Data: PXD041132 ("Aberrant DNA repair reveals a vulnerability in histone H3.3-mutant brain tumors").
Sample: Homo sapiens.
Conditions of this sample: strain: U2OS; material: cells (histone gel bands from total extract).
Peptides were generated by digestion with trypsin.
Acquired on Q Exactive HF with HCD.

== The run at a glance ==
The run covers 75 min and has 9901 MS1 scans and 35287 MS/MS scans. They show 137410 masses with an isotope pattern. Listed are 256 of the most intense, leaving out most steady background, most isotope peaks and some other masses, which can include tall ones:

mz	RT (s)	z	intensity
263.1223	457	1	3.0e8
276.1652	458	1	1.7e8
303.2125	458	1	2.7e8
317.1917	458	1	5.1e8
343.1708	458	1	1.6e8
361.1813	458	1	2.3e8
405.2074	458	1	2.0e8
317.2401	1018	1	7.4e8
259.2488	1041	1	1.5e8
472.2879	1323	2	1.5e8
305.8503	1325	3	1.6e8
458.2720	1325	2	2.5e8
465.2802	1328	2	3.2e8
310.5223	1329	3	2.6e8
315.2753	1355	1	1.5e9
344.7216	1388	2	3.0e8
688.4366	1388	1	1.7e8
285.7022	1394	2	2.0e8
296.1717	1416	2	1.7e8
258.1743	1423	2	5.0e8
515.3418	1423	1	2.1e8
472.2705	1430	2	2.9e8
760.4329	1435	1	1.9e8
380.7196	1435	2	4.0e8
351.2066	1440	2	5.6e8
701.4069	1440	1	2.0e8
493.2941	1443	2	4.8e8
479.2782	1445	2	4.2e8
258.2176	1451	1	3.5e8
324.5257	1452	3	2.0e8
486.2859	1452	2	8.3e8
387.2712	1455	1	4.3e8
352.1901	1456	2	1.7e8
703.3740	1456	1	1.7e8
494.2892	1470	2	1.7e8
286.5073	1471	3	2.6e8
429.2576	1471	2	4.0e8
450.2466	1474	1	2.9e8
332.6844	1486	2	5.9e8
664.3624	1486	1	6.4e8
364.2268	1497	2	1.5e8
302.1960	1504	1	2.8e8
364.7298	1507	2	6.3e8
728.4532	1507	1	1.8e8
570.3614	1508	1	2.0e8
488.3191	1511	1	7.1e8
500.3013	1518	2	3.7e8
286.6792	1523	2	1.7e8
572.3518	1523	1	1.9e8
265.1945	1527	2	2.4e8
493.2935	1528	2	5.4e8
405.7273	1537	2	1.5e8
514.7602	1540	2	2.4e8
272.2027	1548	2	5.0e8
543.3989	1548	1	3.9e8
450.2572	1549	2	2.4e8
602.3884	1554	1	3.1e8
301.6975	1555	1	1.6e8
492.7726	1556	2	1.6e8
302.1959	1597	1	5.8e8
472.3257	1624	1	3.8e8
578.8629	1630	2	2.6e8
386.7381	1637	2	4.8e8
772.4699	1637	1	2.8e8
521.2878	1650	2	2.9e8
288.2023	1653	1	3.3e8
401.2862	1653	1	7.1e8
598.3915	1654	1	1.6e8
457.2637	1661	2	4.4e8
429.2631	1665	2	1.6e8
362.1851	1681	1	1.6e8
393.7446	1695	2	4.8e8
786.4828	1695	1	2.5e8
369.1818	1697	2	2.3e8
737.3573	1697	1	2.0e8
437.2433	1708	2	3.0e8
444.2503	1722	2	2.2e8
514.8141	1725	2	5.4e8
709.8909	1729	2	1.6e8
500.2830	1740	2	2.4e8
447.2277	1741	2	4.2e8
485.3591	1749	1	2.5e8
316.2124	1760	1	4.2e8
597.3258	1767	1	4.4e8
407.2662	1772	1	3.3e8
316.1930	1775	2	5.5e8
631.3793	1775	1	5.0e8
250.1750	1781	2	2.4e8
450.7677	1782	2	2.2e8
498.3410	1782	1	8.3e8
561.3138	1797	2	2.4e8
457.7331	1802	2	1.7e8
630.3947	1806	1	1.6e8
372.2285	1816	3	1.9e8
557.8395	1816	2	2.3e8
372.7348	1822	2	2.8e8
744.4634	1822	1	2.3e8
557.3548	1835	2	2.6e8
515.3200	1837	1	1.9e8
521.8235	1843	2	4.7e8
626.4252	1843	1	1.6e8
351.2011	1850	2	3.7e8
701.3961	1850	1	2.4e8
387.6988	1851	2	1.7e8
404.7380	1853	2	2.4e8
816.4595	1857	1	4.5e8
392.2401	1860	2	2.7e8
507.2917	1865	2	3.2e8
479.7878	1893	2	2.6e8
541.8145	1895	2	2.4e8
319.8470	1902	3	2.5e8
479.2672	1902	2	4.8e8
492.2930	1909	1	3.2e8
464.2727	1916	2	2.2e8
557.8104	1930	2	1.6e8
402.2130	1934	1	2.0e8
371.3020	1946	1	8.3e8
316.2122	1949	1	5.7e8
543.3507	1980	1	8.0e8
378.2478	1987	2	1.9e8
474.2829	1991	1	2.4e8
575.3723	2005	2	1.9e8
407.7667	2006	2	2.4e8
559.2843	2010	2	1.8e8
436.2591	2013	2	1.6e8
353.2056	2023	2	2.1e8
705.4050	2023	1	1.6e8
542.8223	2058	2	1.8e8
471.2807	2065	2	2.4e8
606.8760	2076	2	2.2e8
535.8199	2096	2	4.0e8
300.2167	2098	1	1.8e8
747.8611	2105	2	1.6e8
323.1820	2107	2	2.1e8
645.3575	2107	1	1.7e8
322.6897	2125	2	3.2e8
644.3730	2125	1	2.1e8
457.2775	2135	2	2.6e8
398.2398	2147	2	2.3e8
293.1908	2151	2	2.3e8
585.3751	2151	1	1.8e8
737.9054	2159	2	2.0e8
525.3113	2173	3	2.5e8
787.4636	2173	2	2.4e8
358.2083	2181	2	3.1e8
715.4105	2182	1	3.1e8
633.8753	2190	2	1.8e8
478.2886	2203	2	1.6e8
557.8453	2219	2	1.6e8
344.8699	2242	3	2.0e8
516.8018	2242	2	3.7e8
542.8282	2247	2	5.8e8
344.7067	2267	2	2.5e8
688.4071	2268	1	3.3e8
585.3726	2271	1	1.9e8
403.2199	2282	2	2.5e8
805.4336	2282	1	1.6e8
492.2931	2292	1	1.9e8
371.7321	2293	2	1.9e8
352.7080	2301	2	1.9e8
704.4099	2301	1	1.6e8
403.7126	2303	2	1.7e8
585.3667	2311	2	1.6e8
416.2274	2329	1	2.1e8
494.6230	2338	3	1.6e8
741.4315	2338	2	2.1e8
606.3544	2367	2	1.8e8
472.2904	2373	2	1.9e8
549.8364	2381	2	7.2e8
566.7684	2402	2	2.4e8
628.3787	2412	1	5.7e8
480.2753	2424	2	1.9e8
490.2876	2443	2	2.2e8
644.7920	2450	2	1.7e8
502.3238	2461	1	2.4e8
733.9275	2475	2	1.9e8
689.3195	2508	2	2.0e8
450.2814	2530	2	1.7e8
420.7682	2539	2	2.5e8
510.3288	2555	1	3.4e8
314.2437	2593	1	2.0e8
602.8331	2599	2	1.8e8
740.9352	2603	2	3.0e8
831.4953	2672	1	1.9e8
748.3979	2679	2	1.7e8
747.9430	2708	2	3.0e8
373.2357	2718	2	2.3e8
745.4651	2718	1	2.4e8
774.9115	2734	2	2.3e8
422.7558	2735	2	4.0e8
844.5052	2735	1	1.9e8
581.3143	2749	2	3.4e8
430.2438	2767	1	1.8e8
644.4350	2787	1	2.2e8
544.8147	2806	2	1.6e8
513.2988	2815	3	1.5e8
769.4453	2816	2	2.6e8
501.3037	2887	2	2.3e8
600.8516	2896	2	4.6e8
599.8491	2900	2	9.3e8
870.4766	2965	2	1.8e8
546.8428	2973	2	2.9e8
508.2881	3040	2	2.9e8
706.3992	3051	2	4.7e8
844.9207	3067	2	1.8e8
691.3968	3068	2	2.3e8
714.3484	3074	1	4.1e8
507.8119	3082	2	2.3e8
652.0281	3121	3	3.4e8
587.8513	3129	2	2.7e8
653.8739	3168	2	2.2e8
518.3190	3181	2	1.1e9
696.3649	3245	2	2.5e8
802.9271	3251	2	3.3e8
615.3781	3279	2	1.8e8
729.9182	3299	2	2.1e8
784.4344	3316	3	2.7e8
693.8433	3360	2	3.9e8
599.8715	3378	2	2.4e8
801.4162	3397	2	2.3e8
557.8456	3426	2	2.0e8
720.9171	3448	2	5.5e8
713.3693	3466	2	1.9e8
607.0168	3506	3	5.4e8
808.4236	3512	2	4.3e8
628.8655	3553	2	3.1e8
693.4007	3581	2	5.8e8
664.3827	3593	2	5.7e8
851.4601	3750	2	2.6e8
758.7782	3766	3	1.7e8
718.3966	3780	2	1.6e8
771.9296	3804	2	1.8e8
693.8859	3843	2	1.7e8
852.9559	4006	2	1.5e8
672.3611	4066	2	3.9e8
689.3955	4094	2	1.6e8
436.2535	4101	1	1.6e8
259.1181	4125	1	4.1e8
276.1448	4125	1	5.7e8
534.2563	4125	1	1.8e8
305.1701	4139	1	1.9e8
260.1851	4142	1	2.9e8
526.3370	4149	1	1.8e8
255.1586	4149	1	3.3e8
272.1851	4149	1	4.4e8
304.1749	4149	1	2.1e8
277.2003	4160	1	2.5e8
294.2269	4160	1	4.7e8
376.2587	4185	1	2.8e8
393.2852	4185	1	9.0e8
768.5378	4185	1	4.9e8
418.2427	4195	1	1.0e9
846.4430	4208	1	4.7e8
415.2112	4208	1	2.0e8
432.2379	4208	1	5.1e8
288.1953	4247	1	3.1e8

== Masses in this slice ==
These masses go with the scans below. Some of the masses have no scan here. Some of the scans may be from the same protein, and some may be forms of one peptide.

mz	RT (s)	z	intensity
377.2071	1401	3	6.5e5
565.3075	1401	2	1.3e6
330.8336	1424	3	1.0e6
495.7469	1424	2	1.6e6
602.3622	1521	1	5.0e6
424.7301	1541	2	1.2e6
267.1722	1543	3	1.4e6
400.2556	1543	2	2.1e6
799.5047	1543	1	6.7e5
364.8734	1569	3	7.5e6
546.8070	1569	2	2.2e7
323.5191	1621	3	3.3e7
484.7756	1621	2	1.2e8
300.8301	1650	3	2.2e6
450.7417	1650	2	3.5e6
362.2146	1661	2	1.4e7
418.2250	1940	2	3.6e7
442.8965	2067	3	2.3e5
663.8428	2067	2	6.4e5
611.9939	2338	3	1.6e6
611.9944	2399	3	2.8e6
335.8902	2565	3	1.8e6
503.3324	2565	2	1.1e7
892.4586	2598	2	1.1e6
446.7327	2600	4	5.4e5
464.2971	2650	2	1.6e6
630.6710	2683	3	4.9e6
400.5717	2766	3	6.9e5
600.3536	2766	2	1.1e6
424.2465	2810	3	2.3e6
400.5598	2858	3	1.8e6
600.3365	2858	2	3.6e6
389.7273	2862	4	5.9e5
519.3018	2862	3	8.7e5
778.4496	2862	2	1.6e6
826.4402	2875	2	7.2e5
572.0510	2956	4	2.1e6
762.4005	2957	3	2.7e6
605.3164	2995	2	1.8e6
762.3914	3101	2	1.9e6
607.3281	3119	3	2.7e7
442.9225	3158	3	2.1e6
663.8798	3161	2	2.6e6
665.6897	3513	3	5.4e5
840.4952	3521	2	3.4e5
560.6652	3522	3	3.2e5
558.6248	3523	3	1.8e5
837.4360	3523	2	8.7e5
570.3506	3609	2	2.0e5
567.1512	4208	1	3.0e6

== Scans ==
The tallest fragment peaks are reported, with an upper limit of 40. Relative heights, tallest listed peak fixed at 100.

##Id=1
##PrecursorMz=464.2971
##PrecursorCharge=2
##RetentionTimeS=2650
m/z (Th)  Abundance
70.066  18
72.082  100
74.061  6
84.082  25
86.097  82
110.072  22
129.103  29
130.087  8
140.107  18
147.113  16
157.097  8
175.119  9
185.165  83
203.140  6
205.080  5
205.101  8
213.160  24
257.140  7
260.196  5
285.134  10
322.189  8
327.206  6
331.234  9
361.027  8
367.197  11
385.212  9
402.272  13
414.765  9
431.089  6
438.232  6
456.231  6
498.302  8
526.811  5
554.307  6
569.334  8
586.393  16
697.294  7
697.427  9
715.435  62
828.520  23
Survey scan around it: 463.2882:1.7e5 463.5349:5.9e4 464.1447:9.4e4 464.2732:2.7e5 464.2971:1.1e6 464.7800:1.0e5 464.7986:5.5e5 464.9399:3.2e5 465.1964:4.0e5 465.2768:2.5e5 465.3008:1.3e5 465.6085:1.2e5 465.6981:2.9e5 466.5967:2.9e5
Peak identities: 72.08 V immonium, 185.17 a2, 86.10 L/I immonium, 715.44 y6, 129.10 y1-H2O, 84.08 K-NH3 immonium, 213.16 b2, 828.52 y7, 586.39 y5, 147.11 y1, 402.27 y4, 367.20 int EK(prop)A-H2O, 414.77 y7++, 697.43 y6-H2O, 385.21 int EK(prop)A, 331.23 y3, 130.09 y1-NH3, 327.21 int K(prop)AA, 260.20 y2
Best candidate: VLEK(prop)AALK
Confidence: high
From: Saccharopine dehydrogenase-like oxidoreductase (SCCPDH, Q8NBX0)

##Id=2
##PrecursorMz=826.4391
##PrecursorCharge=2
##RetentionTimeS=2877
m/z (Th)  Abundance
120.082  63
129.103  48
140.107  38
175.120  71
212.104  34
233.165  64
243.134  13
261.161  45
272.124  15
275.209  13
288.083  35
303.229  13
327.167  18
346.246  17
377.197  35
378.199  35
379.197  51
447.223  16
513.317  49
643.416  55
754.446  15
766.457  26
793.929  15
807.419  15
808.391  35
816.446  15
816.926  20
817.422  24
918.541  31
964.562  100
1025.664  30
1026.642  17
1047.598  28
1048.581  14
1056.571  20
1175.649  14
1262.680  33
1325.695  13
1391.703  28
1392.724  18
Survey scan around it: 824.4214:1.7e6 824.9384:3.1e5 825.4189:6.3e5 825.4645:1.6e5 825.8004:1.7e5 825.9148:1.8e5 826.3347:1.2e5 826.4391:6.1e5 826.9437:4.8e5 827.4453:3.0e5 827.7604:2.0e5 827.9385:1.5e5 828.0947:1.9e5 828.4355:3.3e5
Peak identities: 233.17 a2, 120.08 F immonium, 643.42 y6, 129.10 y1-H2O, 261.16 b2, 1262.68 y11, 918.54 y8, 346.25 y3, 754.45 y7-NH3, 1175.65 y10, 275.21 y2
Best candidate: FLESQEFQPSIAKK
Confidence: very high
From: Serine/threonine-protein phosphatase 2A 56 kDa regulatory subunit epsilon isoform (PPP2R5E, Q16537)

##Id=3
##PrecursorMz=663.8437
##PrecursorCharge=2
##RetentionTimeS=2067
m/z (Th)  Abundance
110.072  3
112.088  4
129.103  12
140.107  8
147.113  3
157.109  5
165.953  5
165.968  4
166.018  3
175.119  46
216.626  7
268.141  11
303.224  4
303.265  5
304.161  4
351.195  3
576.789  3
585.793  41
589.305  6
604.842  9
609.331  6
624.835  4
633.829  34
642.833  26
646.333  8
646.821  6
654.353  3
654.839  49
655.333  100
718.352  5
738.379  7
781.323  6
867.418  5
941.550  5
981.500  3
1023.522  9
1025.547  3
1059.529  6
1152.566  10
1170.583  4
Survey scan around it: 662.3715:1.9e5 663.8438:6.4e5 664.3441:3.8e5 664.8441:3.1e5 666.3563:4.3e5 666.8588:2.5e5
Peak identities: 655.33 prec-NH3++, 654.84 prec-H2O++, 175.12 y1, 268.14 b2, 1152.57 b9, 1023.52 b8, 738.38 b6, 609.33 b5, 589.31 y4, 1059.53 y8, 157.11 y1-H2O, 867.42 b7, 718.35 y5, 304.16 y2, 112.09 R-NH3 immonium, 576.79 b9++
Best candidate: (pyro)-QRIVEEERER
Confidence: very high
From: Coiled-coil domain-containing protein 137 (CCDC137, Q6PK04)

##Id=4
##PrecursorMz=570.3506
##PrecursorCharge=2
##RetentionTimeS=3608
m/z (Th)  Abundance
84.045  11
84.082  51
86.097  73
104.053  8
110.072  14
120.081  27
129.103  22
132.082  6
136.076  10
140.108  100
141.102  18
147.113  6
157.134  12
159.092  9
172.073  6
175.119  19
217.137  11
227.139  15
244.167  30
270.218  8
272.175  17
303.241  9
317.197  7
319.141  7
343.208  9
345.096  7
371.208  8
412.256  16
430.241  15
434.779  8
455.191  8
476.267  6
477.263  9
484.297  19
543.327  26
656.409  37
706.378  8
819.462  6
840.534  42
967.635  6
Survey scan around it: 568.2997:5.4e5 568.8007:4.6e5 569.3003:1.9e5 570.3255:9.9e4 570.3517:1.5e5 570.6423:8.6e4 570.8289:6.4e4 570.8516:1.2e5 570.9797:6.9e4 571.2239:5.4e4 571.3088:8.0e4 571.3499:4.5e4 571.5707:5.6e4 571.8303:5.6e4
Peak identities: 86.10 L/I immonium, 840.53 y7, 656.41 y6, 543.33 y5, 175.12 y1, 484.30 b3, 272.18 a2, 412.26 y7-NH3++, 430.24 y4, 159.09 W immonium, 343.21 y3
Best candidate: LWK(prop)LLSPAR
Confidence: high
From: Prostacyclin synthase (PTGIS, Q16647)

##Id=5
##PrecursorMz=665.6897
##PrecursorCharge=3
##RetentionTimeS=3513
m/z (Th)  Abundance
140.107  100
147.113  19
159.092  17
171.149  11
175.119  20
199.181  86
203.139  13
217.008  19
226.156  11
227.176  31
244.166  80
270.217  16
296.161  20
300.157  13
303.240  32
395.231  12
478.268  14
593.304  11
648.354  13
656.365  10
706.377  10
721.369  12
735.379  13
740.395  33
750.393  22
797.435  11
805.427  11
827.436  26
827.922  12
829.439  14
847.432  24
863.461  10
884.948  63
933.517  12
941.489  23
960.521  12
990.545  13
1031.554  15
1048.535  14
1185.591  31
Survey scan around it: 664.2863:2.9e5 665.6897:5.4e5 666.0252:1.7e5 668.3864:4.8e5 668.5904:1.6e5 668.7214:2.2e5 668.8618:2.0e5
Peak identities: 199.18 a2, 244.17 y2, 884.95 y15++, 1185.59 y10, 227.18 b2, 827.44 y14++, 941.49 y16++, 750.39 b13-H2O++, 147.11 y1, 1048.54 y9, 478.27 y4, 300.16 int DK(prop), 735.38 y13++, 933.52 y8, 226.16 y2-H2O, 593.30 y10++
Best candidate: IIDK(prop)NGIHDLDNISFPK
Confidence: high
From: Proteasome subunit beta type-2 (PSMB2, P49721)

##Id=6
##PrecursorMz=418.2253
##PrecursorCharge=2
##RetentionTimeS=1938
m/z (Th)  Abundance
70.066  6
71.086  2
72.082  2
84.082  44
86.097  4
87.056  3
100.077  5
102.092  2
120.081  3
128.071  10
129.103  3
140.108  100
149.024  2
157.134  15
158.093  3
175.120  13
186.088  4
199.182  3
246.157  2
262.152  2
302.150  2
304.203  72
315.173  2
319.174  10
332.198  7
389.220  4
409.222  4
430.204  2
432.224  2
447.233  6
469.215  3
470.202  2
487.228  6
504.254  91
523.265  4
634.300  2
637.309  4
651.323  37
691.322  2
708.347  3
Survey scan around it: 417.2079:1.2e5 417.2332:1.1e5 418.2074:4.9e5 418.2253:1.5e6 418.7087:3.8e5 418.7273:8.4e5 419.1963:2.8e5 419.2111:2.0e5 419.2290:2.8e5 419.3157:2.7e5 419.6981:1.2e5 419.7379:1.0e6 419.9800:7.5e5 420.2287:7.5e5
Peak identities: 504.25 y5, 304.20 a2, 651.32 y6, 157.13 a1, 175.12 y1, 319.17 y3, 332.20 b2, 487.23 y5-NH3, 447.23 y4, 389.22 b3, 409.22 prec-H2O++, 186.09 int GQ, 158.09 y1-NH3, 120.08 F immonium, 302.15 y3-NH3, 634.30 y6-NH3, 262.15 y2, 430.20 y4-NH3, 315.17 b2-NH3
Best candidate: K(prop)FGQGSR
Confidence: low
Competing matches: (prop)-KFGQGSR (very low)
Localization is not certain.
From: Small ribosomal subunit protein uS14 (RPS29, P62273)

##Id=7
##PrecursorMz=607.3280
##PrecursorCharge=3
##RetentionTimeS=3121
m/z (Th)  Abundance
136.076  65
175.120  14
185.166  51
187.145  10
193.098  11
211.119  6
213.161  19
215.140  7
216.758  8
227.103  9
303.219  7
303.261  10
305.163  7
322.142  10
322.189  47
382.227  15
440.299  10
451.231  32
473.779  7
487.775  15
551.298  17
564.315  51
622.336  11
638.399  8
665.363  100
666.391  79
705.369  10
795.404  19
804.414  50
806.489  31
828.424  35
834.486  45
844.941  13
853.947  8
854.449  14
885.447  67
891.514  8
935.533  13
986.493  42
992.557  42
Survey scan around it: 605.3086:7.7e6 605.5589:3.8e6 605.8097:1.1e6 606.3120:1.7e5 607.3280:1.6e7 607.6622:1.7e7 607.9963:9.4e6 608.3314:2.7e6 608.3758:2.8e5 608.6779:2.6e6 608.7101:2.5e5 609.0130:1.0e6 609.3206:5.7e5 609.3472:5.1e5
Peak identities: 665.36 y5, 666.39 b6, 885.45 y7, 136.08 Y immonium, 564.32 y4, 185.17 a2, 804.41 y14++, 322.19 y2, 834.49 b8, 986.49 y8, 992.56 b10, 828.42 y6, 451.23 y3, 806.49 a8, 795.40 y14-H2O++, 213.16 b2, 487.78 b10-H2O++, 382.23 b7++, 175.12 y1, 854.45 y15++ isotope, 844.94 y15-H2O++, 935.53 b9, 187.15 int TL-CO, 440.30 b4, 322.14 int TGY, 227.10 int PE, 853.95 y15++, 638.40 a6, 305.16 y2-NH3, 215.14 int TL
Best candidate: LVARPEPATGYTLEFR
Confidence: very high
From: Fascin (FSCN1, Q16658)

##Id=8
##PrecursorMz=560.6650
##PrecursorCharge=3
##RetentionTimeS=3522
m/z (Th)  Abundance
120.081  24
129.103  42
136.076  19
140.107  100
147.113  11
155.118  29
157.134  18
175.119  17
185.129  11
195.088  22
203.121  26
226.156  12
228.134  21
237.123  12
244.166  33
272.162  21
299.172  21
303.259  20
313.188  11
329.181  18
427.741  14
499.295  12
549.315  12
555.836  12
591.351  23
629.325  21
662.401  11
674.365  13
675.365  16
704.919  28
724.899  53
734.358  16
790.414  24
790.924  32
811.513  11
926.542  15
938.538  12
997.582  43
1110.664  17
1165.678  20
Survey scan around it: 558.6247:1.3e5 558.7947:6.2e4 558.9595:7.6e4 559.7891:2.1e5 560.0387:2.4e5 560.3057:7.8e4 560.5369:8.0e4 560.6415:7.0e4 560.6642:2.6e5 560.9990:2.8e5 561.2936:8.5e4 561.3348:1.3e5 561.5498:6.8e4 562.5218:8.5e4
Peak identities: 997.58 y10, 129.10 y1-H2O, 244.17 y2, 704.92 y15++, 591.35 y12++, 272.16 b2, 299.17 int GAVA, 228.13 int GAV, 329.18 b3, 1110.66 y11, 926.54 y9, 226.16 y2-H2O, 555.84 y11++, 147.11 y1, 811.51 y8, 313.19 int K(prop)GA
Best candidate: SK(prop)GAVAIADAIRGGLPK
Confidence: high
From: Ran GTPase-activating protein 1 (RANGAP1, P46060)

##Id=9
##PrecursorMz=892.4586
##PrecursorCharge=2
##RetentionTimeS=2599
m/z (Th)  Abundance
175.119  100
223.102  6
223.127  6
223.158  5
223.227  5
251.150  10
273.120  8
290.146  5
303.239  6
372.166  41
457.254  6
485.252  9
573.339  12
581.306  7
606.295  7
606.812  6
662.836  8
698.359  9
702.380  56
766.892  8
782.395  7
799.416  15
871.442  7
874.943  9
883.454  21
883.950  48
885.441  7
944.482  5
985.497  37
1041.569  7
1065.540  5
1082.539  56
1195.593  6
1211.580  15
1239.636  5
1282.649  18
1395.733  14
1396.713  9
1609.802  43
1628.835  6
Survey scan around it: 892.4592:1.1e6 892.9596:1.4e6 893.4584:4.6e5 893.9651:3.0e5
Peak identities: 175.12 y1, 702.38 y6, 1082.54 b10, 883.95 prec-NH3++, 1609.80 b15, 372.17 b3, 985.50 y9, 883.45 prec-H2O++, 1282.65 y12-NH3, 799.42 b7, 1211.58 b11, 1395.73 y13-NH3, 573.34 y5, 251.15 int HL, 698.36 b13++, 485.25 b4, 766.89 y14-NH3++, 273.12 y2-NH3, 662.84 b12++, 606.30 b11++, 782.40 b7-NH3, 457.25 a4, 290.15 y2, 223.16 int HL-CO
Best candidate: YAHLSARPADEIAVDR
Confidence: very high
From: Fascin (FSCN1, Q16658)

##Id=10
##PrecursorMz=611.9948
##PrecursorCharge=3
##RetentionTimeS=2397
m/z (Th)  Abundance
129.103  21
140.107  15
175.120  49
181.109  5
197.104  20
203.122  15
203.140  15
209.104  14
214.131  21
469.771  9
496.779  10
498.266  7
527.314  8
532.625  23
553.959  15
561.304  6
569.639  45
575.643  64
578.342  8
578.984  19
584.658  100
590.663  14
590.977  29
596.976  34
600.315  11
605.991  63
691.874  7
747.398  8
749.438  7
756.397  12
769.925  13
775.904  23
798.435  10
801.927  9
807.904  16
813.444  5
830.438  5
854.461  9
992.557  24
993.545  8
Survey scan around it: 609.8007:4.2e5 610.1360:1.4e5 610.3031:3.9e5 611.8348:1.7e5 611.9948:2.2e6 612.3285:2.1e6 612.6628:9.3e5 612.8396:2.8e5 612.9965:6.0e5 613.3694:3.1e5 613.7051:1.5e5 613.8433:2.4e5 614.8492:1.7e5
Peak identities: none made
Best candidate: no peptide assigned

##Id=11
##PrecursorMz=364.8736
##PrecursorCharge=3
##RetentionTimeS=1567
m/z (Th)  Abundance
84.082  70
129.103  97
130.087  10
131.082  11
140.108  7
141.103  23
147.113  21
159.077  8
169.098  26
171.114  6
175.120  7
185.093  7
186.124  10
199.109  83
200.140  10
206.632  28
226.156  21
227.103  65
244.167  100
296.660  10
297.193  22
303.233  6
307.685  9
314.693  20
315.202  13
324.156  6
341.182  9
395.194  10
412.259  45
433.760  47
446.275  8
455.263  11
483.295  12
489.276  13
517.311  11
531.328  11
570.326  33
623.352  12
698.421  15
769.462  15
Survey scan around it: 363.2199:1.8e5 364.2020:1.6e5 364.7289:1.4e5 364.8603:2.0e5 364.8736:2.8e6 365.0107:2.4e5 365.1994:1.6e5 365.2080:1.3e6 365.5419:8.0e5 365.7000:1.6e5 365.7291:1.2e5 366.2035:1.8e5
Peak identities: 244.17 y2, 129.10 y1-H2O, 199.11 a2, 84.08 K-NH3 immonium, 227.10 b2, 433.76 y9++, 412.26 y4, 570.33 y6, 206.63 y4++, 169.10 int PA, 141.10 int PA-CO, 297.19 y3-H2O, 147.11 y1, 226.16 y2-H2O, 769.46 y8, 698.42 y7, 315.20 y3, 489.28 y10-H2O++, 483.30 y5, 455.26 int PAKSA, 131.08 int SA-CO, 395.19 b4, 200.14 int AK, 130.09 y1-NH3, 296.66 b6-H2O++, 341.18 b7++, 159.08 int SA, 324.16 b3
Best candidate: PEPAKSAPAPK
Confidence: very high
From: Histone H2B type 1-K (H2BC12, O60814) (or a close relative)

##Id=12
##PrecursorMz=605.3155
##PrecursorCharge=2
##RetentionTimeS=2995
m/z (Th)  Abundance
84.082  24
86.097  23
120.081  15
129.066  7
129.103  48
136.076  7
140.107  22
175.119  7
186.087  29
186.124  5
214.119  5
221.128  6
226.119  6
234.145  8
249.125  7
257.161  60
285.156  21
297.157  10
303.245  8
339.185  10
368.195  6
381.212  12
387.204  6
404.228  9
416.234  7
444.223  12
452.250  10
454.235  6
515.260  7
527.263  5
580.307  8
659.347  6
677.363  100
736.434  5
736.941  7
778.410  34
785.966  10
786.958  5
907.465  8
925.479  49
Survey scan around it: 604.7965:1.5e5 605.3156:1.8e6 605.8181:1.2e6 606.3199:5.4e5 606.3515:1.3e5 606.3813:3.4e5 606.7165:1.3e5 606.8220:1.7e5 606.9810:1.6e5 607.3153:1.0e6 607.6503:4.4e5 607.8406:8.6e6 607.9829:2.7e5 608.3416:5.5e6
Peak identities: 677.36 y7, 257.16 a4, 925.48 y9, 129.10 y1-H2O, 778.41 y8, 186.09 b3, 84.08 K-NH3 immonium, 285.16 b4, 120.08 F immonium, 444.22 int PGAAF, 381.21 y3, 339.19 y7++, 297.16 int PGAA, 452.25 y4, 580.31 y6, 907.47 y9-H2O, 234.15 y2, 129.07 b2, 249.13 int FT, 515.26 b6-H2O, 659.35 y7-H2O, 221.13 int FT-CO, 226.12 int PGA, 454.24 y9-H2O++, 214.12 int GGV
Best candidate: AGGVFTPGAAFSK
Confidence: very high
From: Saccharopine dehydrogenase-like oxidoreductase (SCCPDH, Q8NBX0)

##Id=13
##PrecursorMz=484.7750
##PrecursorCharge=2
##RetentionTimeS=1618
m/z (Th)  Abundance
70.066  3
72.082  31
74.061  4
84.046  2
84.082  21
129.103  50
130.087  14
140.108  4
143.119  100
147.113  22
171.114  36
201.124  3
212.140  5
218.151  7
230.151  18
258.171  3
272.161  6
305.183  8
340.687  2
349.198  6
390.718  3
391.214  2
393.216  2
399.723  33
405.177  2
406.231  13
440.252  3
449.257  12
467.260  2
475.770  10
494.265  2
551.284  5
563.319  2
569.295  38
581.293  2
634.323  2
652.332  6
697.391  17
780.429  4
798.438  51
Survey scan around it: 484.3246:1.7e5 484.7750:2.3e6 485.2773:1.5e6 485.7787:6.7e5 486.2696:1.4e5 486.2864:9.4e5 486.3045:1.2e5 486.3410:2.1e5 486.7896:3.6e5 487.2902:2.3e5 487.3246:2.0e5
Peak identities: 143.12 a2, 798.44 y7, 129.10 y1-H2O, 569.30 y5, 171.11 b2, 399.72 y7++, 72.08 V immonium, 147.11 y1, 84.08 K-NH3 immonium, 230.15 int TK, 697.39 y6, 130.09 y1-NH3, 406.23 y4, 449.26 y8++, 475.77 prec-H2O++, 305.18 y3, 218.15 y2, 272.16 b3, 349.20 y6++, 551.28 y5-H2O, 212.14 int TK-H2O, 780.43 y7-H2O, 74.06 T immonium, 390.72 y7-H2O++, 440.25 y8-H2O++, 201.12 y2-NH3, 393.22 int TKY, 340.69 y6-NH3++, 563.32 b5, 391.21 y7-NH3++, 494.27 int TKYT
Best candidate: AVTKYTSAK
Confidence: very high
From: Histone H2B type 1-K (H2BC12, O60814) (or a close relative)

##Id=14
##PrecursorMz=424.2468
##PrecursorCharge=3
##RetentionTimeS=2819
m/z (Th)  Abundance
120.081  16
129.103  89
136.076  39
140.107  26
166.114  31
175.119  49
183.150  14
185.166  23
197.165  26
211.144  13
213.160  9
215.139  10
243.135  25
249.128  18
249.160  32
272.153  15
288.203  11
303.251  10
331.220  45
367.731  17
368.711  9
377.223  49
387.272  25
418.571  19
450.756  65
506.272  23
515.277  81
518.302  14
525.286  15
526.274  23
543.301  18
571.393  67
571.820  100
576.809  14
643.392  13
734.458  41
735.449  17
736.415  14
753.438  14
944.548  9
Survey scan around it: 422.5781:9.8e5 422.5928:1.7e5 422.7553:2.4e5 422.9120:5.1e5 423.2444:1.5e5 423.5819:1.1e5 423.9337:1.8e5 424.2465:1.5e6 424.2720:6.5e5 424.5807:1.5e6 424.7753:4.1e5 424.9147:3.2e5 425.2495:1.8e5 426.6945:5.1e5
Peak identities: 571.82 y9++, 515.28 y8++, 450.76 y7++, 175.12 y1, 377.22 y6++, 331.22 y2, 166.11 y2++, 243.14 int IE, 526.27 y4-NH3, 506.27 y8-H2O++, 418.57 prec-NH3+++, 543.30 y4, 120.08 F immonium, 525.29 y4-H2O, 272.15 y4++, 518.30 b4, 753.44 y6, 183.15 int PL-CO, 736.42 y6-NH3, 211.14 int PL, 215.14 int IE-CO, 368.71 y6-NH3++
Best candidate: KIEFPLPDRR
Confidence: very high
From: 26S proteasome regulatory subunit 6B (PSMC4, P43686)

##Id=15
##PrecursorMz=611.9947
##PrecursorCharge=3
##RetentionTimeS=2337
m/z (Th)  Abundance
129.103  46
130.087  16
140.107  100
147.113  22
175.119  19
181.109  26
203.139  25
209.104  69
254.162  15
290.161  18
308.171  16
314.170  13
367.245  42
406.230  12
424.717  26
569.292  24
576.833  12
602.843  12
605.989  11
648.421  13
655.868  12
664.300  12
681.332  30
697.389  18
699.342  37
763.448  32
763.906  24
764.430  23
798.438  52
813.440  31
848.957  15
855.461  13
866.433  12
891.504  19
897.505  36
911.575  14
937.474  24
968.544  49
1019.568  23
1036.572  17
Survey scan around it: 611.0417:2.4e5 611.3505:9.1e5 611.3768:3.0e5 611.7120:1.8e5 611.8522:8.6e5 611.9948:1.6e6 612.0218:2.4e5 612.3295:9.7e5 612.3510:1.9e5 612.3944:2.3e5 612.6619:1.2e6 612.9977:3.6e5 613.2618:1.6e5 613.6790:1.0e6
Relative to scan 13, this peptide measures about 865.43 Da heavier. The peaks in common include scan 13's y1, y4, y5, y6 and y7.
Peak identities: 209.10 b2, 798.44 y7, 968.54 y9, 129.10 y1-H2O, 897.51 y8, 813.44 y15++, 181.11 a2, 424.72 b8-H2O++, 763.91 y14++, 569.29 y5, 937.47 b9, 147.11 y1, 290.16 b3-H2O, 697.39 y6, 130.09 y1-NH3, 308.17 b3, 848.96 y16++, 866.43 b8, 576.83 y10++, 664.30 b7-H2O, 406.23 y4, 655.87 y12++, 605.99 prec-H2O+++
Best candidate: HAVSEGTK(prop)AVTKYTSAK
Confidence: high
From: Histone H2B type 1-K (H2BC12, O60814) (or a close relative)

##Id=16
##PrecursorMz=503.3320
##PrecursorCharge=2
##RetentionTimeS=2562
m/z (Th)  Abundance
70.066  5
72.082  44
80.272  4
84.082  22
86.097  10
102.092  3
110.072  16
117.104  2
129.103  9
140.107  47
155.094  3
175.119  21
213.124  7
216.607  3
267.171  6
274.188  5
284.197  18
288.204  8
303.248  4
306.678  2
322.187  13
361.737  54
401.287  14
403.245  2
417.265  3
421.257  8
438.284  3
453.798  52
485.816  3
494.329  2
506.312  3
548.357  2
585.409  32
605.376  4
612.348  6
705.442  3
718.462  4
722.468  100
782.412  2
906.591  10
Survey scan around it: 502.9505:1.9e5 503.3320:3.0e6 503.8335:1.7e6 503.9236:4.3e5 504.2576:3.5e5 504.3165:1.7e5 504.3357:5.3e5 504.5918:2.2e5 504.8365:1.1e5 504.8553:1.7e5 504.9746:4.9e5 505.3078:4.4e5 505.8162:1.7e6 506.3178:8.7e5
Peak identities: 722.47 y5, 361.74 y5++, 453.80 y6++, 72.08 V immonium, 585.41 y4, 175.12 y1, 284.20 b2, 110.07 H immonium, 401.29 y3, 322.19 int K(prop)H, 86.10 L/I immonium, 906.59 y6, 288.20 y2, 421.26 b3, 267.17 b2-NH3, 605.38 b4, 718.46 b5, 705.44 y5-NH3, 506.31 int K(prop)HK(prop), 494.33 prec-H2O++, 548.36 int HK(prop)LL, 403.25 b3-H2O
Best candidate: VK(prop)HK(prop)LLR
Confidence: high
From: Succinate--CoA ligase [ADP/GDP-forming] subunit alpha, mitochondrial (SUCLG1, P53597)

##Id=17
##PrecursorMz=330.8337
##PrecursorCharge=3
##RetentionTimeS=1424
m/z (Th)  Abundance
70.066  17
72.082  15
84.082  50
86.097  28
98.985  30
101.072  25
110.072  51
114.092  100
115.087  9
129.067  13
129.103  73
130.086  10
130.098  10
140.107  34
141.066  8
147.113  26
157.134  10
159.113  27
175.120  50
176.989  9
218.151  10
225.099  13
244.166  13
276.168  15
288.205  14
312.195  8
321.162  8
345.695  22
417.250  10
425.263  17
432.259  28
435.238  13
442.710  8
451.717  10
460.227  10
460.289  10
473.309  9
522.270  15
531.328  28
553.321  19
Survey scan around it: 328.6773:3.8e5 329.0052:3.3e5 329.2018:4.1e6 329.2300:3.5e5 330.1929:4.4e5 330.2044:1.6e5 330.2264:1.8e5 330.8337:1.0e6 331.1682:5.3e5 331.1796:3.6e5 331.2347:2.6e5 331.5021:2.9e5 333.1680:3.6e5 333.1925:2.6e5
Peak identities: 110.07 H immonium, 175.12 y1, 86.10 L/I immonium, 101.07 Q immonium, 345.70 y5++, 553.32 y4, 425.26 y3, 288.21 y2, 451.72 y7-NH3++, 460.23 y7++
Best candidate: ANDHQHIR
Confidence: very high
From: Galactose-1-phosphate uridylyltransferase (GALT, P07902)

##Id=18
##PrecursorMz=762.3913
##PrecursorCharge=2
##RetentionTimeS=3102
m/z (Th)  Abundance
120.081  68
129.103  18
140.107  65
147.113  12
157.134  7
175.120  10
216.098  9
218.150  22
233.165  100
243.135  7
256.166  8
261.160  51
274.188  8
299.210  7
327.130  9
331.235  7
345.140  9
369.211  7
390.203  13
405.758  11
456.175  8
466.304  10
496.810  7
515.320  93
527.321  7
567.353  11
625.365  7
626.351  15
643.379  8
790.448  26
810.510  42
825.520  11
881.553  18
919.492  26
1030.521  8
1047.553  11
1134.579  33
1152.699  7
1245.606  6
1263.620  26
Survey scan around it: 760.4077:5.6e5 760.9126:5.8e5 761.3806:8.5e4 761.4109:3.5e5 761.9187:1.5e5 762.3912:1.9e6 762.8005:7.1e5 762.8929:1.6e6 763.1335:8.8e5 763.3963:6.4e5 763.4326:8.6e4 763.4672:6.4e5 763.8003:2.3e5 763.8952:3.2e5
Against scan 2, the neutral mass is about 128.10 Da lighter. Shared peaks include that scan's b2. Shifted by that mass: that scan's y2 to 147.11 (y1 here), y3 to 218.15 (y2 here), y6 to 515.32 (y5 here), y8 to 790.45 (y7 here), y10 to 1047.55 (y9 here).
Peak identities: 233.17 a2, 515.32 y5, 120.08 F immonium, 261.16 b2, 1134.58 y10, 919.49 y8, 790.45 y7, 1263.62 y11, 218.15 y2, 129.10 y1-H2O, 626.35 y6-NH3, 390.20 b3, 147.11 y1, 1047.55 y9, 327.13 int ESQ-H2O, 345.14 int ESQ, 216.10 int SQ, 1030.52 y9-NH3, 643.38 y6, 243.14 int LE, 369.21 int PSIA, 625.37 y6-H2O, 331.24 y3, 1245.61 y11-H2O
Best candidate: FLESQEFQPSIAK
Confidence: very high
From: Serine/threonine-protein phosphatase 2A 56 kDa regulatory subunit epsilon isoform (PPP2R5E, Q16537)

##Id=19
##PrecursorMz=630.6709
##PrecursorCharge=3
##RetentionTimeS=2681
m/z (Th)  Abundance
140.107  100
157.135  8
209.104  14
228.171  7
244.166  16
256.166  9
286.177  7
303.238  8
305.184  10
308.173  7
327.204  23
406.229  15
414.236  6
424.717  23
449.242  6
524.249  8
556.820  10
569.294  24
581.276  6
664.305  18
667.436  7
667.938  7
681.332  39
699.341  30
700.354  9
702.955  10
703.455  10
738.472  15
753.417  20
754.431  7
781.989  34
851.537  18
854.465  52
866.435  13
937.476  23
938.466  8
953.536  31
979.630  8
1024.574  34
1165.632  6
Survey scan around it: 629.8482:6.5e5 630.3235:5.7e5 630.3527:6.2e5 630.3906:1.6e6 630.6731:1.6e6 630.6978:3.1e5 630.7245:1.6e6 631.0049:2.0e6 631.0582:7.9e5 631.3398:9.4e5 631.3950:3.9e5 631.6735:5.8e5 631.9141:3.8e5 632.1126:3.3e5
Relative to scan 15, the neutral mass is about 56.03 Da heavier. Recurring here: scan 15's b2, b3, b8, b9, y4 and y5. Shifted by that mass: that scan's y6 to 753.42, y7 to 854.47, y8 to 953.54, y9 to 1024.57.
Peak identities: 854.47 y7, 1024.57 y9, 953.54 y8, 569.29 y5, 937.48 b9, 424.72 b8-H2O++, 753.42 y6, 664.31 b7-H2O, 406.23 y4, 209.10 b2, 866.44 b8, 305.18 y3, 256.17 int K(prop)A, 524.25 b5, 286.18 int TK(prop), 308.17 b3, 228.17 int K(prop)A-CO, 414.24 int GTK(prop)A, 449.24 int TK(prop)Y, 581.28 b6
Best candidate: HAVSEGTK(prop)AVTK(prop)YTSAK
Confidence: high
From: Histone H2B type 1-K (H2BC12, O60814) (or a close relative)

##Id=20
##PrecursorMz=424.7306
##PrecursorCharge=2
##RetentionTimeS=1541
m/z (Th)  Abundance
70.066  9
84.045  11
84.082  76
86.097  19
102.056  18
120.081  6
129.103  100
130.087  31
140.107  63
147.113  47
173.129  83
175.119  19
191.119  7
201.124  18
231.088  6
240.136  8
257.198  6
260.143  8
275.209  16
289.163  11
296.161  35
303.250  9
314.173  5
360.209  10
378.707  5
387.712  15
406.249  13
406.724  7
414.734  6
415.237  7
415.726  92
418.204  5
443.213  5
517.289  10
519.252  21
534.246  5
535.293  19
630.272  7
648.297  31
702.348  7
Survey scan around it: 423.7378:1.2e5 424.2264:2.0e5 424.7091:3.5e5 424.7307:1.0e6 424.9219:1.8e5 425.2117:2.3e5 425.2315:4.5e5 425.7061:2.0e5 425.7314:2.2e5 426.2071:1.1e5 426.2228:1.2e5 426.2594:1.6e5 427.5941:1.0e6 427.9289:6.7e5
Peak identities: 129.10 y1-H2O, 415.73 prec-H2O++, 84.08 K-NH3 immonium, 147.11 y1, 296.16 b3-H2O, 130.09 y1-NH3, 86.10 L/I immonium, 535.29 y4, 102.06 E immonium, 275.21 y2, 406.25 y3, 84.05 E-H2O immonium, 702.35 b6, 257.20 y2-H2O, 314.17 b3, 443.21 b4
Best candidate: LEAEMKK
Confidence: high
Competing matches: ELAEMKK (very low)
These differ by one swap of neighbours.
From: Structural maintenance of chromosomes protein 2 (SMC2, O95347)

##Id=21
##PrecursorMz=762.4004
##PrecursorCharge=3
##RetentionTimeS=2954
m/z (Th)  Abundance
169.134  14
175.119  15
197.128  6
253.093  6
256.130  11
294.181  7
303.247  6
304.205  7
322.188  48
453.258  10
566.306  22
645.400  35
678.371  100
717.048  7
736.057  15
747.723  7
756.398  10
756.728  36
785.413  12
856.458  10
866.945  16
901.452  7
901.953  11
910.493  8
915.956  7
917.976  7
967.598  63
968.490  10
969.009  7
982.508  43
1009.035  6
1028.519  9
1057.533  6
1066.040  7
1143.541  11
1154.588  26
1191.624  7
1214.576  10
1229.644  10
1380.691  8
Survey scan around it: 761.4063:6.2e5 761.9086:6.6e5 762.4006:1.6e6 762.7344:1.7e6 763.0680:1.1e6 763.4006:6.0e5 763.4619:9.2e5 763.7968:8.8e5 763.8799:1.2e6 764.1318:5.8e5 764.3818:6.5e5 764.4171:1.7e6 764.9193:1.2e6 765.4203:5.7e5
Against scan 7, the neutral mass is about 465.22 Da heavier. The peaks in common include scan 7's y1 and y2. Moved by the same mass: scan 7's b2 to 678.37 (b6 here).
Peak identities: 678.37 b6, 322.19 y2, 982.51 b18++, 756.73 prec-NH3+++, 1154.59 y10, 566.31 b10++, 175.12 y1, 968.49 y8-H2O, 756.40 prec-H2O+++, 453.26 b8++, 910.49 y16++, 1380.69 y12, 917.98 b17++, 1057.53 y9, 253.09 b2
Best candidate: HDGRLVARPEPATGYTLEFR
Confidence: high
From: Fascin (FSCN1, Q16658)

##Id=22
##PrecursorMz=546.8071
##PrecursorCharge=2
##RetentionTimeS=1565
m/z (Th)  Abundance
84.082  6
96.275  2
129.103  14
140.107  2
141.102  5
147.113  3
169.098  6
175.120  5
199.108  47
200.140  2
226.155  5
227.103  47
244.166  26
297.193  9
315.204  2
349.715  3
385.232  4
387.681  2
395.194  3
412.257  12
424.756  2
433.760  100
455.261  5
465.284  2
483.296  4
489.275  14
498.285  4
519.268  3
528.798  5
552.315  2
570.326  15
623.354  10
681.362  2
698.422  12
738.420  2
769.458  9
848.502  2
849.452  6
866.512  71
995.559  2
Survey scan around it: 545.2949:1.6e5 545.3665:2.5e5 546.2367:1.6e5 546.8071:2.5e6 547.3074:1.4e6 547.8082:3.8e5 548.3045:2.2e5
Same neutral mass as scan 11, at another charge and at about the same time. The peaks in common include that scan's y2, y3, y4, y5, y6, y7, y8 and y9++.
Peak identities: 433.76 y9++, 866.51 y9, 227.10 b2, 199.11 a2, 244.17 y2, 570.33 y6, 129.10 y1-H2O, 489.28 y10-H2O++, 412.26 y4, 698.42 y7, 297.19 y3-H2O, 769.46 y8, 169.10 int PA, 84.08 K-NH3 immonium, 849.45 b9, 455.26 int PAKSA, 226.16 y2-H2O, 141.10 int PA-CO, 483.30 y5, 385.23 y8++, 498.29 y10++, 349.72 y7++, 147.11 y1, 395.19 b4, 995.56 y10, 552.32 y6-H2O, 424.76 y9-H2O++, 200.14 int AK, 848.50 y9-H2O, 315.20 y3, 681.36 b7
Best candidate: PEPAKSAPAPK
Confidence: very high
From: Histone H2B type 1-K (H2BC12, O60814) (or a close relative)

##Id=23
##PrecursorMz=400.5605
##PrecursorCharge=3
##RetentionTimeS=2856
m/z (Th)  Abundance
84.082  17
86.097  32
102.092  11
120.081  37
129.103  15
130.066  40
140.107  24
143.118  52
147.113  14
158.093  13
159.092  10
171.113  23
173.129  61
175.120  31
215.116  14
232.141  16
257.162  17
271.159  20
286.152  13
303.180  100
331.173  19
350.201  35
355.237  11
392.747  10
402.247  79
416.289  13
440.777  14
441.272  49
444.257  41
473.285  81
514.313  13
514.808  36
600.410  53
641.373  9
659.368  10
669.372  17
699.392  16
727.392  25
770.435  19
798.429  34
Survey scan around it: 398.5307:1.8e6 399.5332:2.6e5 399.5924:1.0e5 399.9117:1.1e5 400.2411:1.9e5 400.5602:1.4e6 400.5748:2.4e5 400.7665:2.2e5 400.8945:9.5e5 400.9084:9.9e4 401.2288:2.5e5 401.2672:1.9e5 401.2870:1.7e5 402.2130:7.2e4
Peak identities: 303.18 y3, 473.29 y5, 402.25 y4, 143.12 int AV-CO, 444.26 b4, 798.43 b7, 86.10 L/I immonium, 175.12 y1, 727.39 b6, 171.11 int AV, 271.16 b5++, 770.44 a7, 331.17 b3, 232.14 y2, 699.39 a6, 215.12 y2-NH3, 158.09 y1-NH3, 286.15 y3-NH3, 159.09 W immonium, 659.37 y6
Best candidate: SSRLPWAVAGR
Confidence: very high
From: Saccharopine dehydrogenase-like oxidoreductase (SCCPDH, Q8NBX0)

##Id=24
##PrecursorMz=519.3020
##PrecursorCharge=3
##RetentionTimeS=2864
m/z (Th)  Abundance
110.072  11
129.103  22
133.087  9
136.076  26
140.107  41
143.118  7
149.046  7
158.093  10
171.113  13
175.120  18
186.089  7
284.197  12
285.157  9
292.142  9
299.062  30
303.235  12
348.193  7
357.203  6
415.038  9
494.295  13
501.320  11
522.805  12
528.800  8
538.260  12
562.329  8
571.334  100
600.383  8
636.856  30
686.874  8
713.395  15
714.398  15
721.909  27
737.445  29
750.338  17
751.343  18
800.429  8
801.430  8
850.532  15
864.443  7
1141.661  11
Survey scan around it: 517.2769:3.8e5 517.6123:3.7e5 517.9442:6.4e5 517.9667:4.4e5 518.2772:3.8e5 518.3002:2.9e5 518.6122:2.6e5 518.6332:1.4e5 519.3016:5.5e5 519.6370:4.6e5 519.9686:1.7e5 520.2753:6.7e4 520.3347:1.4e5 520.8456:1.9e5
Peak identities: 571.33 y9++, 636.86 y10++, 737.45 y5, 721.91 y12++, 175.12 y1, 713.40 y12-NH3++, 850.53 y6, 494.30 y7++, 171.11 b2, 522.81 y8++, 284.20 b3, 1141.66 y9, 110.07 H immonium, 158.09 y1-NH3, 292.14 int PGH, 600.38 y4, 143.12 a2
Best candidate: IGIMPGHIHK(prop)K(prop)GR
Confidence: high
From: Succinate--CoA ligase [ADP/GDP-forming] subunit alpha, mitochondrial (SUCLG1, P53597)

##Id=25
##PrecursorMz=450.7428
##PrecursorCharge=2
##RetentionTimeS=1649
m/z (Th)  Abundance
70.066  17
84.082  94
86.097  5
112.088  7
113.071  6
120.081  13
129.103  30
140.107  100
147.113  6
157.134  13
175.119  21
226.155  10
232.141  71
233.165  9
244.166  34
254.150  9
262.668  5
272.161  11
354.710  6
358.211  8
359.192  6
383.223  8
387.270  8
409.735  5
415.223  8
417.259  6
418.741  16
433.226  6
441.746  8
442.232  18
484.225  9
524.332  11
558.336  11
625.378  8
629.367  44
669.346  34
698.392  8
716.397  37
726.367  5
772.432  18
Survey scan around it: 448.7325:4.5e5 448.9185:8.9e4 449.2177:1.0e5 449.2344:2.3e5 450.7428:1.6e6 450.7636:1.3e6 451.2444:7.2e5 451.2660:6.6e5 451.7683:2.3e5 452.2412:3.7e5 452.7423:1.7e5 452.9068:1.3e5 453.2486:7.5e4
Peak identities: 232.14 y2, 669.35 b5, 175.12 y1, 442.23 prec-NH3++, 120.08 F immonium, 484.23 y4, 233.17 a2, 112.09 R-NH3 immonium, 417.26 b3, 86.10 L/I immonium, 726.37 b6
Best candidate: FLRHDGR
Confidence: high
From: Fascin (FSCN1, Q16658)

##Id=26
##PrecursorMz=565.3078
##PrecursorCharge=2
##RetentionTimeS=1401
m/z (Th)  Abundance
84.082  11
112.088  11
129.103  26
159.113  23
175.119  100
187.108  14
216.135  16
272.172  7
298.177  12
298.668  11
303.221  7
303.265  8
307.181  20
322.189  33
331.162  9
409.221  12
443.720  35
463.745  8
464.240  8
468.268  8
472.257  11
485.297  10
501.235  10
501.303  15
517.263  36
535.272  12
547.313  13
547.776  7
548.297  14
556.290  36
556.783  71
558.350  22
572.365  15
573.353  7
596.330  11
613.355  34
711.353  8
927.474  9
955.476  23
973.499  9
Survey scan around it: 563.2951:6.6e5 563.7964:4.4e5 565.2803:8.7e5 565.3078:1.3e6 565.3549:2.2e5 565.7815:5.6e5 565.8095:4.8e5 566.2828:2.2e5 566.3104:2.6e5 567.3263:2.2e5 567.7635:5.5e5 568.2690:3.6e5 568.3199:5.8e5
Peak identities: 175.12 y1, 517.26 b5, 613.36 y5, 159.11 a2, 307.18 y5++, 216.14 int SK, 187.11 b2, 472.26 y8++, 596.33 y5-NH3, 112.09 R-NH3 immonium, 84.08 K-NH3 immonium, 298.67 y5-NH3++, 485.30 y4, 331.16 int SKD, 468.27 y4-NH3, 463.75 y8-NH3++, 711.35 y6-NH3
Best candidate: SVSKDQPGRR
Confidence: high
From: Coiled-coil domain-containing protein 137 (CCDC137, Q6PK04)

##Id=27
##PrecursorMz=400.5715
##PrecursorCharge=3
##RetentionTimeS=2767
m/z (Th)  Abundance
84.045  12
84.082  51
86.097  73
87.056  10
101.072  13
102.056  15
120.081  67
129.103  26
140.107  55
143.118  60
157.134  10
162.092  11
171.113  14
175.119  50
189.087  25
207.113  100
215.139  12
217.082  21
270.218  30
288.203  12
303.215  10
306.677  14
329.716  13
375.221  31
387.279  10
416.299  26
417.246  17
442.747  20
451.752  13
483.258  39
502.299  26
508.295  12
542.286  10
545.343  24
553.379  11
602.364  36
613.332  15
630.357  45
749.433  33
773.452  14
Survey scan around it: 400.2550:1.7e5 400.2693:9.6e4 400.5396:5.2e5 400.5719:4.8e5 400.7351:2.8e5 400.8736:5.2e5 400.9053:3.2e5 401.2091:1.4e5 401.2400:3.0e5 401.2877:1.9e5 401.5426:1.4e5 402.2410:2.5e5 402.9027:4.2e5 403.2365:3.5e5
Peak identities: 86.10 L/I immonium, 84.08 K-NH3 immonium, 175.12 y1, 270.22 a2, 416.30 y3, 545.34 y4, 442.75 y7-H2O++, 102.06 E immonium, 773.45 y6, 329.72 y5++, 451.75 y7++, 508.30 y8++, 84.05 E-H2O immonium, 157.13 a1, 542.29 b4, 303.22 y2
Best candidate: K(prop)LEDLELKR
Confidence: high
From: Serine/threonine-protein phosphatase 2A 56 kDa regulatory subunit epsilon isoform (PPP2R5E, Q16537)

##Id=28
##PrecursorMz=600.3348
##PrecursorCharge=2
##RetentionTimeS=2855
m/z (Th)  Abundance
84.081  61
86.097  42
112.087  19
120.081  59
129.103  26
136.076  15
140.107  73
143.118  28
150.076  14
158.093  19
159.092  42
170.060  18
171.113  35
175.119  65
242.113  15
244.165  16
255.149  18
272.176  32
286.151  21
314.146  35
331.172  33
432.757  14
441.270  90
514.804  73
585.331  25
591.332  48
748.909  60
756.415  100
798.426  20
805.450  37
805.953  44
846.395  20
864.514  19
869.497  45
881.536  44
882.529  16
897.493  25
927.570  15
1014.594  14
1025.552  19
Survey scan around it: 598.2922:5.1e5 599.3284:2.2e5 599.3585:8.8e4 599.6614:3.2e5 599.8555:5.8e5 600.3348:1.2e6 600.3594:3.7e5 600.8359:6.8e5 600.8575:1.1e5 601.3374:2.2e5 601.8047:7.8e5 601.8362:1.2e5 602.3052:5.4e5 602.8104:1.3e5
The same neutral mass as scan 23, at another charge and at about the same time. The peaks in common include scan 23's b3, b7 and y1.
Peak identities: 756.42 y7, 175.12 y1, 591.33 prec-H2O++, 869.50 y8, 86.10 L/I immonium, 159.09 W immonium, 314.15 b3-NH3, 331.17 b3, 897.49 b8, 286.15 y3-NH3, 798.43 b7, 112.09 R-NH3 immonium, 158.09 y1-NH3, 1025.55 b10
Best candidate: SSRLPWAVAGR
Confidence: very high
From: Saccharopine dehydrogenase-like oxidoreductase (SCCPDH, Q8NBX0)

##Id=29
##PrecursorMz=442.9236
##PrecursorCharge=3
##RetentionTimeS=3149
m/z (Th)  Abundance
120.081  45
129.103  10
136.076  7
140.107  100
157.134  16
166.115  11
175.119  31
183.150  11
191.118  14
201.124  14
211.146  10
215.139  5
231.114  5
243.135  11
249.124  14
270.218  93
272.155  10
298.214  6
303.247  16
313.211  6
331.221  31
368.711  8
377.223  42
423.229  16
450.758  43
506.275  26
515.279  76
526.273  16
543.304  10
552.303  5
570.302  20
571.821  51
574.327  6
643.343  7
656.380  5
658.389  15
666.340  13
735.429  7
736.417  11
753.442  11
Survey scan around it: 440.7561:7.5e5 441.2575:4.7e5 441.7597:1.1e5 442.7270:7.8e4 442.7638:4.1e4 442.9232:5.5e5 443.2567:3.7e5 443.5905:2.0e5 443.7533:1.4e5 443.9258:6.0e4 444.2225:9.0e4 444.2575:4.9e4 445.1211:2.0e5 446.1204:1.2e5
Relative to scan 14, this peptide measures about 56.03 Da heavier. The peaks in common include scan 14's y2++, y4, y4++, y6, y6++, y7++, y8++ and y9++. Moved by the same mass: scan 14's b4 to 574.33.
Peak identities: 270.22 a2, 515.28 y8++, 571.82 y9++, 120.08 F immonium, 450.76 y7++, 377.22 y6++, 331.22 y2, 175.12 y1, 506.28 y8-H2O++, 157.13 a1, 526.27 y4-NH3, 736.42 y6-NH3, 183.15 int PL-CO, 166.12 y2++, 753.44 y6, 243.14 int IE, 272.16 y4++, 211.15 int PL, 543.30 y4, 368.71 y6-NH3++, 735.43 y6-H2O, 574.33 b4, 298.21 b2, 313.21 y2-H2O, 215.14 int IE-CO, 656.38 y5
Best candidate: K(prop)IEFPLPDRR
Confidence: high
From: 26S proteasome regulatory subunit 6B (PSMC4, P43686)

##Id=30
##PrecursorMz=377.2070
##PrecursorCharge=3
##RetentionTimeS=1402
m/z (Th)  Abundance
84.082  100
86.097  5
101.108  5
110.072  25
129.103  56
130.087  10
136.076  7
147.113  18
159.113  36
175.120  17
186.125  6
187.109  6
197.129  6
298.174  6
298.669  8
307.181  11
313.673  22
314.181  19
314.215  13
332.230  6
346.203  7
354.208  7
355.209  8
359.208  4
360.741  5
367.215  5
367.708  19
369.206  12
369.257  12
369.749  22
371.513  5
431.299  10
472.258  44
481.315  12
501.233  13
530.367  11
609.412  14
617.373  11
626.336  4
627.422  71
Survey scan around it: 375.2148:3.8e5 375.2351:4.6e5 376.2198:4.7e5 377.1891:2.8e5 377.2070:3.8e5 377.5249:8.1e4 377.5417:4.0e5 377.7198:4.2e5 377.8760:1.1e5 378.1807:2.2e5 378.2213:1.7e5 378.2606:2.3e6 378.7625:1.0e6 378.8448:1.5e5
Same neutral mass as scan 26, in a different charge state and at about the same time. The peaks in common include scan 26's b2, y1, y5++ and y8++.
Peak identities: 84.08 K-NH3 immonium, 472.26 y8++, 159.11 a2, 175.12 y1, 307.18 y5++, 298.67 y5-NH3++, 187.11 b2, 101.11 K immonium
Best candidate: SVSKDQPGRR
Confidence: high
From: Coiled-coil domain-containing protein 137 (CCDC137, Q6PK04)

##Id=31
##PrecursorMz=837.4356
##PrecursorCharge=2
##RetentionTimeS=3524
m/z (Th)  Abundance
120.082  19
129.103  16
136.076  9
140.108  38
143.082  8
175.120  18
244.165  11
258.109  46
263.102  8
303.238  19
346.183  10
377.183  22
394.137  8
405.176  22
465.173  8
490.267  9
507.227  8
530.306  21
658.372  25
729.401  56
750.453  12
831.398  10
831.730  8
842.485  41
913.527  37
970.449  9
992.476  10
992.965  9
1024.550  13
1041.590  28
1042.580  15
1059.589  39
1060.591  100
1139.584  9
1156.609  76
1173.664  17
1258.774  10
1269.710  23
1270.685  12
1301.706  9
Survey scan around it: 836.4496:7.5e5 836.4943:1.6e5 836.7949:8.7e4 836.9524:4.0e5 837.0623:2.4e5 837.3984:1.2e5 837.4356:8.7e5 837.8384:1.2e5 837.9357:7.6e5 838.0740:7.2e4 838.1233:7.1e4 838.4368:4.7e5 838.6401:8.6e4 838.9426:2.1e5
Peak identities: 1156.61 y10, 729.40 y6, 258.11 b3, 842.49 y7, 913.53 y8, 1041.59 y9, 658.37 y5, 377.18 a4, 405.18 b4, 530.31 y4, 120.08 F immonium, 175.12 y1, 1024.55 y9-NH3, 346.18 y3, 1139.58 y10-NH3, 143.08 b2, 263.10 int DF
Best candidate: AADFIDQALAQK(prop)NGR
Confidence: high
From: Dual specificity protein phosphatase 3 (DUSP3, P51452)

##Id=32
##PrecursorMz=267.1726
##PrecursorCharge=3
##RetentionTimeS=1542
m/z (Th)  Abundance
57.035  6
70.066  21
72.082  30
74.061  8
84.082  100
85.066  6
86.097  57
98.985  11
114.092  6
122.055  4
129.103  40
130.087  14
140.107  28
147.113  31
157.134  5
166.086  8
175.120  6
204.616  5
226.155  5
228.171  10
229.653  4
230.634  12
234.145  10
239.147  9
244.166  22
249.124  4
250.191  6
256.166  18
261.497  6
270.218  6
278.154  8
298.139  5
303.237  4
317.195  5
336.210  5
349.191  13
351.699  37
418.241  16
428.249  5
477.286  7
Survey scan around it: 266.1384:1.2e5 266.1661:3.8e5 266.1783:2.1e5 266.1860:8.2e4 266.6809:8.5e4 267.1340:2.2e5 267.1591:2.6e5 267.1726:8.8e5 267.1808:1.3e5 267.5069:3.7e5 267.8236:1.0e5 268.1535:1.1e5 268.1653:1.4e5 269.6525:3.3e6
Peak identities: 84.08 K-NH3 immonium, 86.10 L/I immonium, 129.10 y1-H2O, 147.11 y1, 244.17 y2, 70.07 P immonium, 130.09 y1-NH3, 74.06 y1++, 261.50 prec-NH3+++, 226.16 y2-H2O, 298.14 b3-NH3, 336.21 y6++, 428.25 int GEKL
Best candidate: KGEKLPK
Confidence: high
From: High mobility group nucleosome-binding domain-containing protein 4 (HMGN4, O00479)

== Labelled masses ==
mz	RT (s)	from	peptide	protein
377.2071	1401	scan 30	SVSKDQPGRR	CCDC137
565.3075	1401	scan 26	SVSKDQPGRR	CCDC137
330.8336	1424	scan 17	ANDHQHIR	GALT
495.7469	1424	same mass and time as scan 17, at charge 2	ANDHQHIR	GALT
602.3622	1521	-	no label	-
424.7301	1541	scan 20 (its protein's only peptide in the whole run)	LEAEMKK	SMC2 (rests on one peptide)
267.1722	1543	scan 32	KGEKLPK	HMGN4
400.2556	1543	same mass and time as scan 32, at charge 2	KGEKLPK	HMGN4
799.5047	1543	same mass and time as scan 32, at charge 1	KGEKLPK	HMGN4
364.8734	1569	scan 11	PEPAKSAPAPK	H2BC12 (or a close relative)
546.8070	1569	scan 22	PEPAKSAPAPK	H2BC12 (or a close relative)
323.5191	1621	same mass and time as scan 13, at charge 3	AVTKYTSAK	H2BC12 (or a close relative)
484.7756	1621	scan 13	AVTKYTSAK	H2BC12 (or a close relative)
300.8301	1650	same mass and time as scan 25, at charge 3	FLRHDGR	FSCN1
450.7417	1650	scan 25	FLRHDGR	FSCN1
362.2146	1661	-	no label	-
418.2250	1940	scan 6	K(prop)FGQGSR (site uncertain)	RPS29
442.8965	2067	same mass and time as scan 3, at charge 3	(pyro)-QRIVEEERER	CCDC137
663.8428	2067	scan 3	(pyro)-QRIVEEERER	CCDC137
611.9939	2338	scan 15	HAVSEGTK(prop)AVTKYTSAK	H2BC12 (or a close relative)
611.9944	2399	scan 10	no label	-
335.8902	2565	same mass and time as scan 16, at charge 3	VK(prop)HK(prop)LLR	SUCLG1
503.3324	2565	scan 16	VK(prop)HK(prop)LLR	SUCLG1
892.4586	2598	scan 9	YAHLSARPADEIAVDR	FSCN1
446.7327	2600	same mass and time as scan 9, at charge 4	YAHLSARPADEIAVDR	FSCN1
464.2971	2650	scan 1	VLEK(prop)AALK	SCCPDH
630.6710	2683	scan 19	HAVSEGTK(prop)AVTK(prop)YTSAK	H2BC12 (or a close relative)
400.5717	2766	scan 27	K(prop)LEDLELKR	PPP2R5E
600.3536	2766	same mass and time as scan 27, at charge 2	K(prop)LEDLELKR	PPP2R5E
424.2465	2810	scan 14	KIEFPLPDRR	PSMC4
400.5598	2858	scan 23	SSRLPWAVAGR	SCCPDH
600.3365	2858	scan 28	SSRLPWAVAGR	SCCPDH
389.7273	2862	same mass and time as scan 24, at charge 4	IGIMPGHIHK(prop)K(prop)GR	SUCLG1
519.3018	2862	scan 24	IGIMPGHIHK(prop)K(prop)GR	SUCLG1
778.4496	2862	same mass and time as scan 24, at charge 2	IGIMPGHIHK(prop)K(prop)GR	SUCLG1
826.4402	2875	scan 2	FLESQEFQPSIAKK	PPP2R5E
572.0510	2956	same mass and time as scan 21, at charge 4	HDGRLVARPEPATGYTLEFR	FSCN1
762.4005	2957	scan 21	HDGRLVARPEPATGYTLEFR	FSCN1
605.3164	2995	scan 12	AGGVFTPGAAFSK	SCCPDH
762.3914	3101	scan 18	FLESQEFQPSIAK	PPP2R5E
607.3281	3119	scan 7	LVARPEPATGYTLEFR	FSCN1
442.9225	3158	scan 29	K(prop)IEFPLPDRR	PSMC4
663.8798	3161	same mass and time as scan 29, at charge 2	K(prop)IEFPLPDRR	PSMC4
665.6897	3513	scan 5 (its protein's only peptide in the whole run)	IIDK(prop)NGIHDLDNISFPK	PSMB2 (rests on one peptide)
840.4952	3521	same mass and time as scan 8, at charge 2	SK(prop)GAVAIADAIRGGLPK	RANGAP1
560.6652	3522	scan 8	SK(prop)GAVAIADAIRGGLPK	RANGAP1
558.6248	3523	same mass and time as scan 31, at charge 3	AADFIDQALAQK(prop)NGR	DUSP3
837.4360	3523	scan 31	AADFIDQALAQK(prop)NGR	DUSP3
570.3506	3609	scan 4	LWK(prop)LLSPAR	PTGIS
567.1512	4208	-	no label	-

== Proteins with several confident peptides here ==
- Scans 1, 12, 23 and 28: 3 peptides of Saccharopine dehydrogenase-like oxidoreductase (SCCPDH, Q8NBX0). These scans cover residues 37-47, 55-62 and 395-407 of its 429 residues.
- Scans 2, 18 and 27: 3 peptides of Serine/threonine-protein phosphatase 2A 56 kDa regulatory subunit epsilon isoform (PPP2R5E, Q16537). These scans cover residues 161-174 and 449-457 of its 467 residues.
- Scans 3, 26 and 30: 2 peptides of Coiled-coil domain-containing protein 137 (CCDC137, Q6PK04). These scans cover residues 215-224 and 248-257 of its 289 residues.
- Scans 7, 9, 21 and 25: 4 peptides of Fascin (FSCN1, Q16658). These scans cover residues 152-167 and 195-217 of its 493 residues.
- Scans 11, 13, 15, 19 and 22: 3 peptides of Histone H2B type 1-K (H2BC12, O60814). These scans cover residues 2-12 and 110-126 of its 126 residues. Each could also come from a close relative.
- Scans 16 and 24: 2 peptides of Succinate--CoA ligase [ADP/GDP-forming] subunit alpha, mitochondrial (SUCLG1, P53597). These scans cover residues 155-161 and 183-195 of its 346 residues.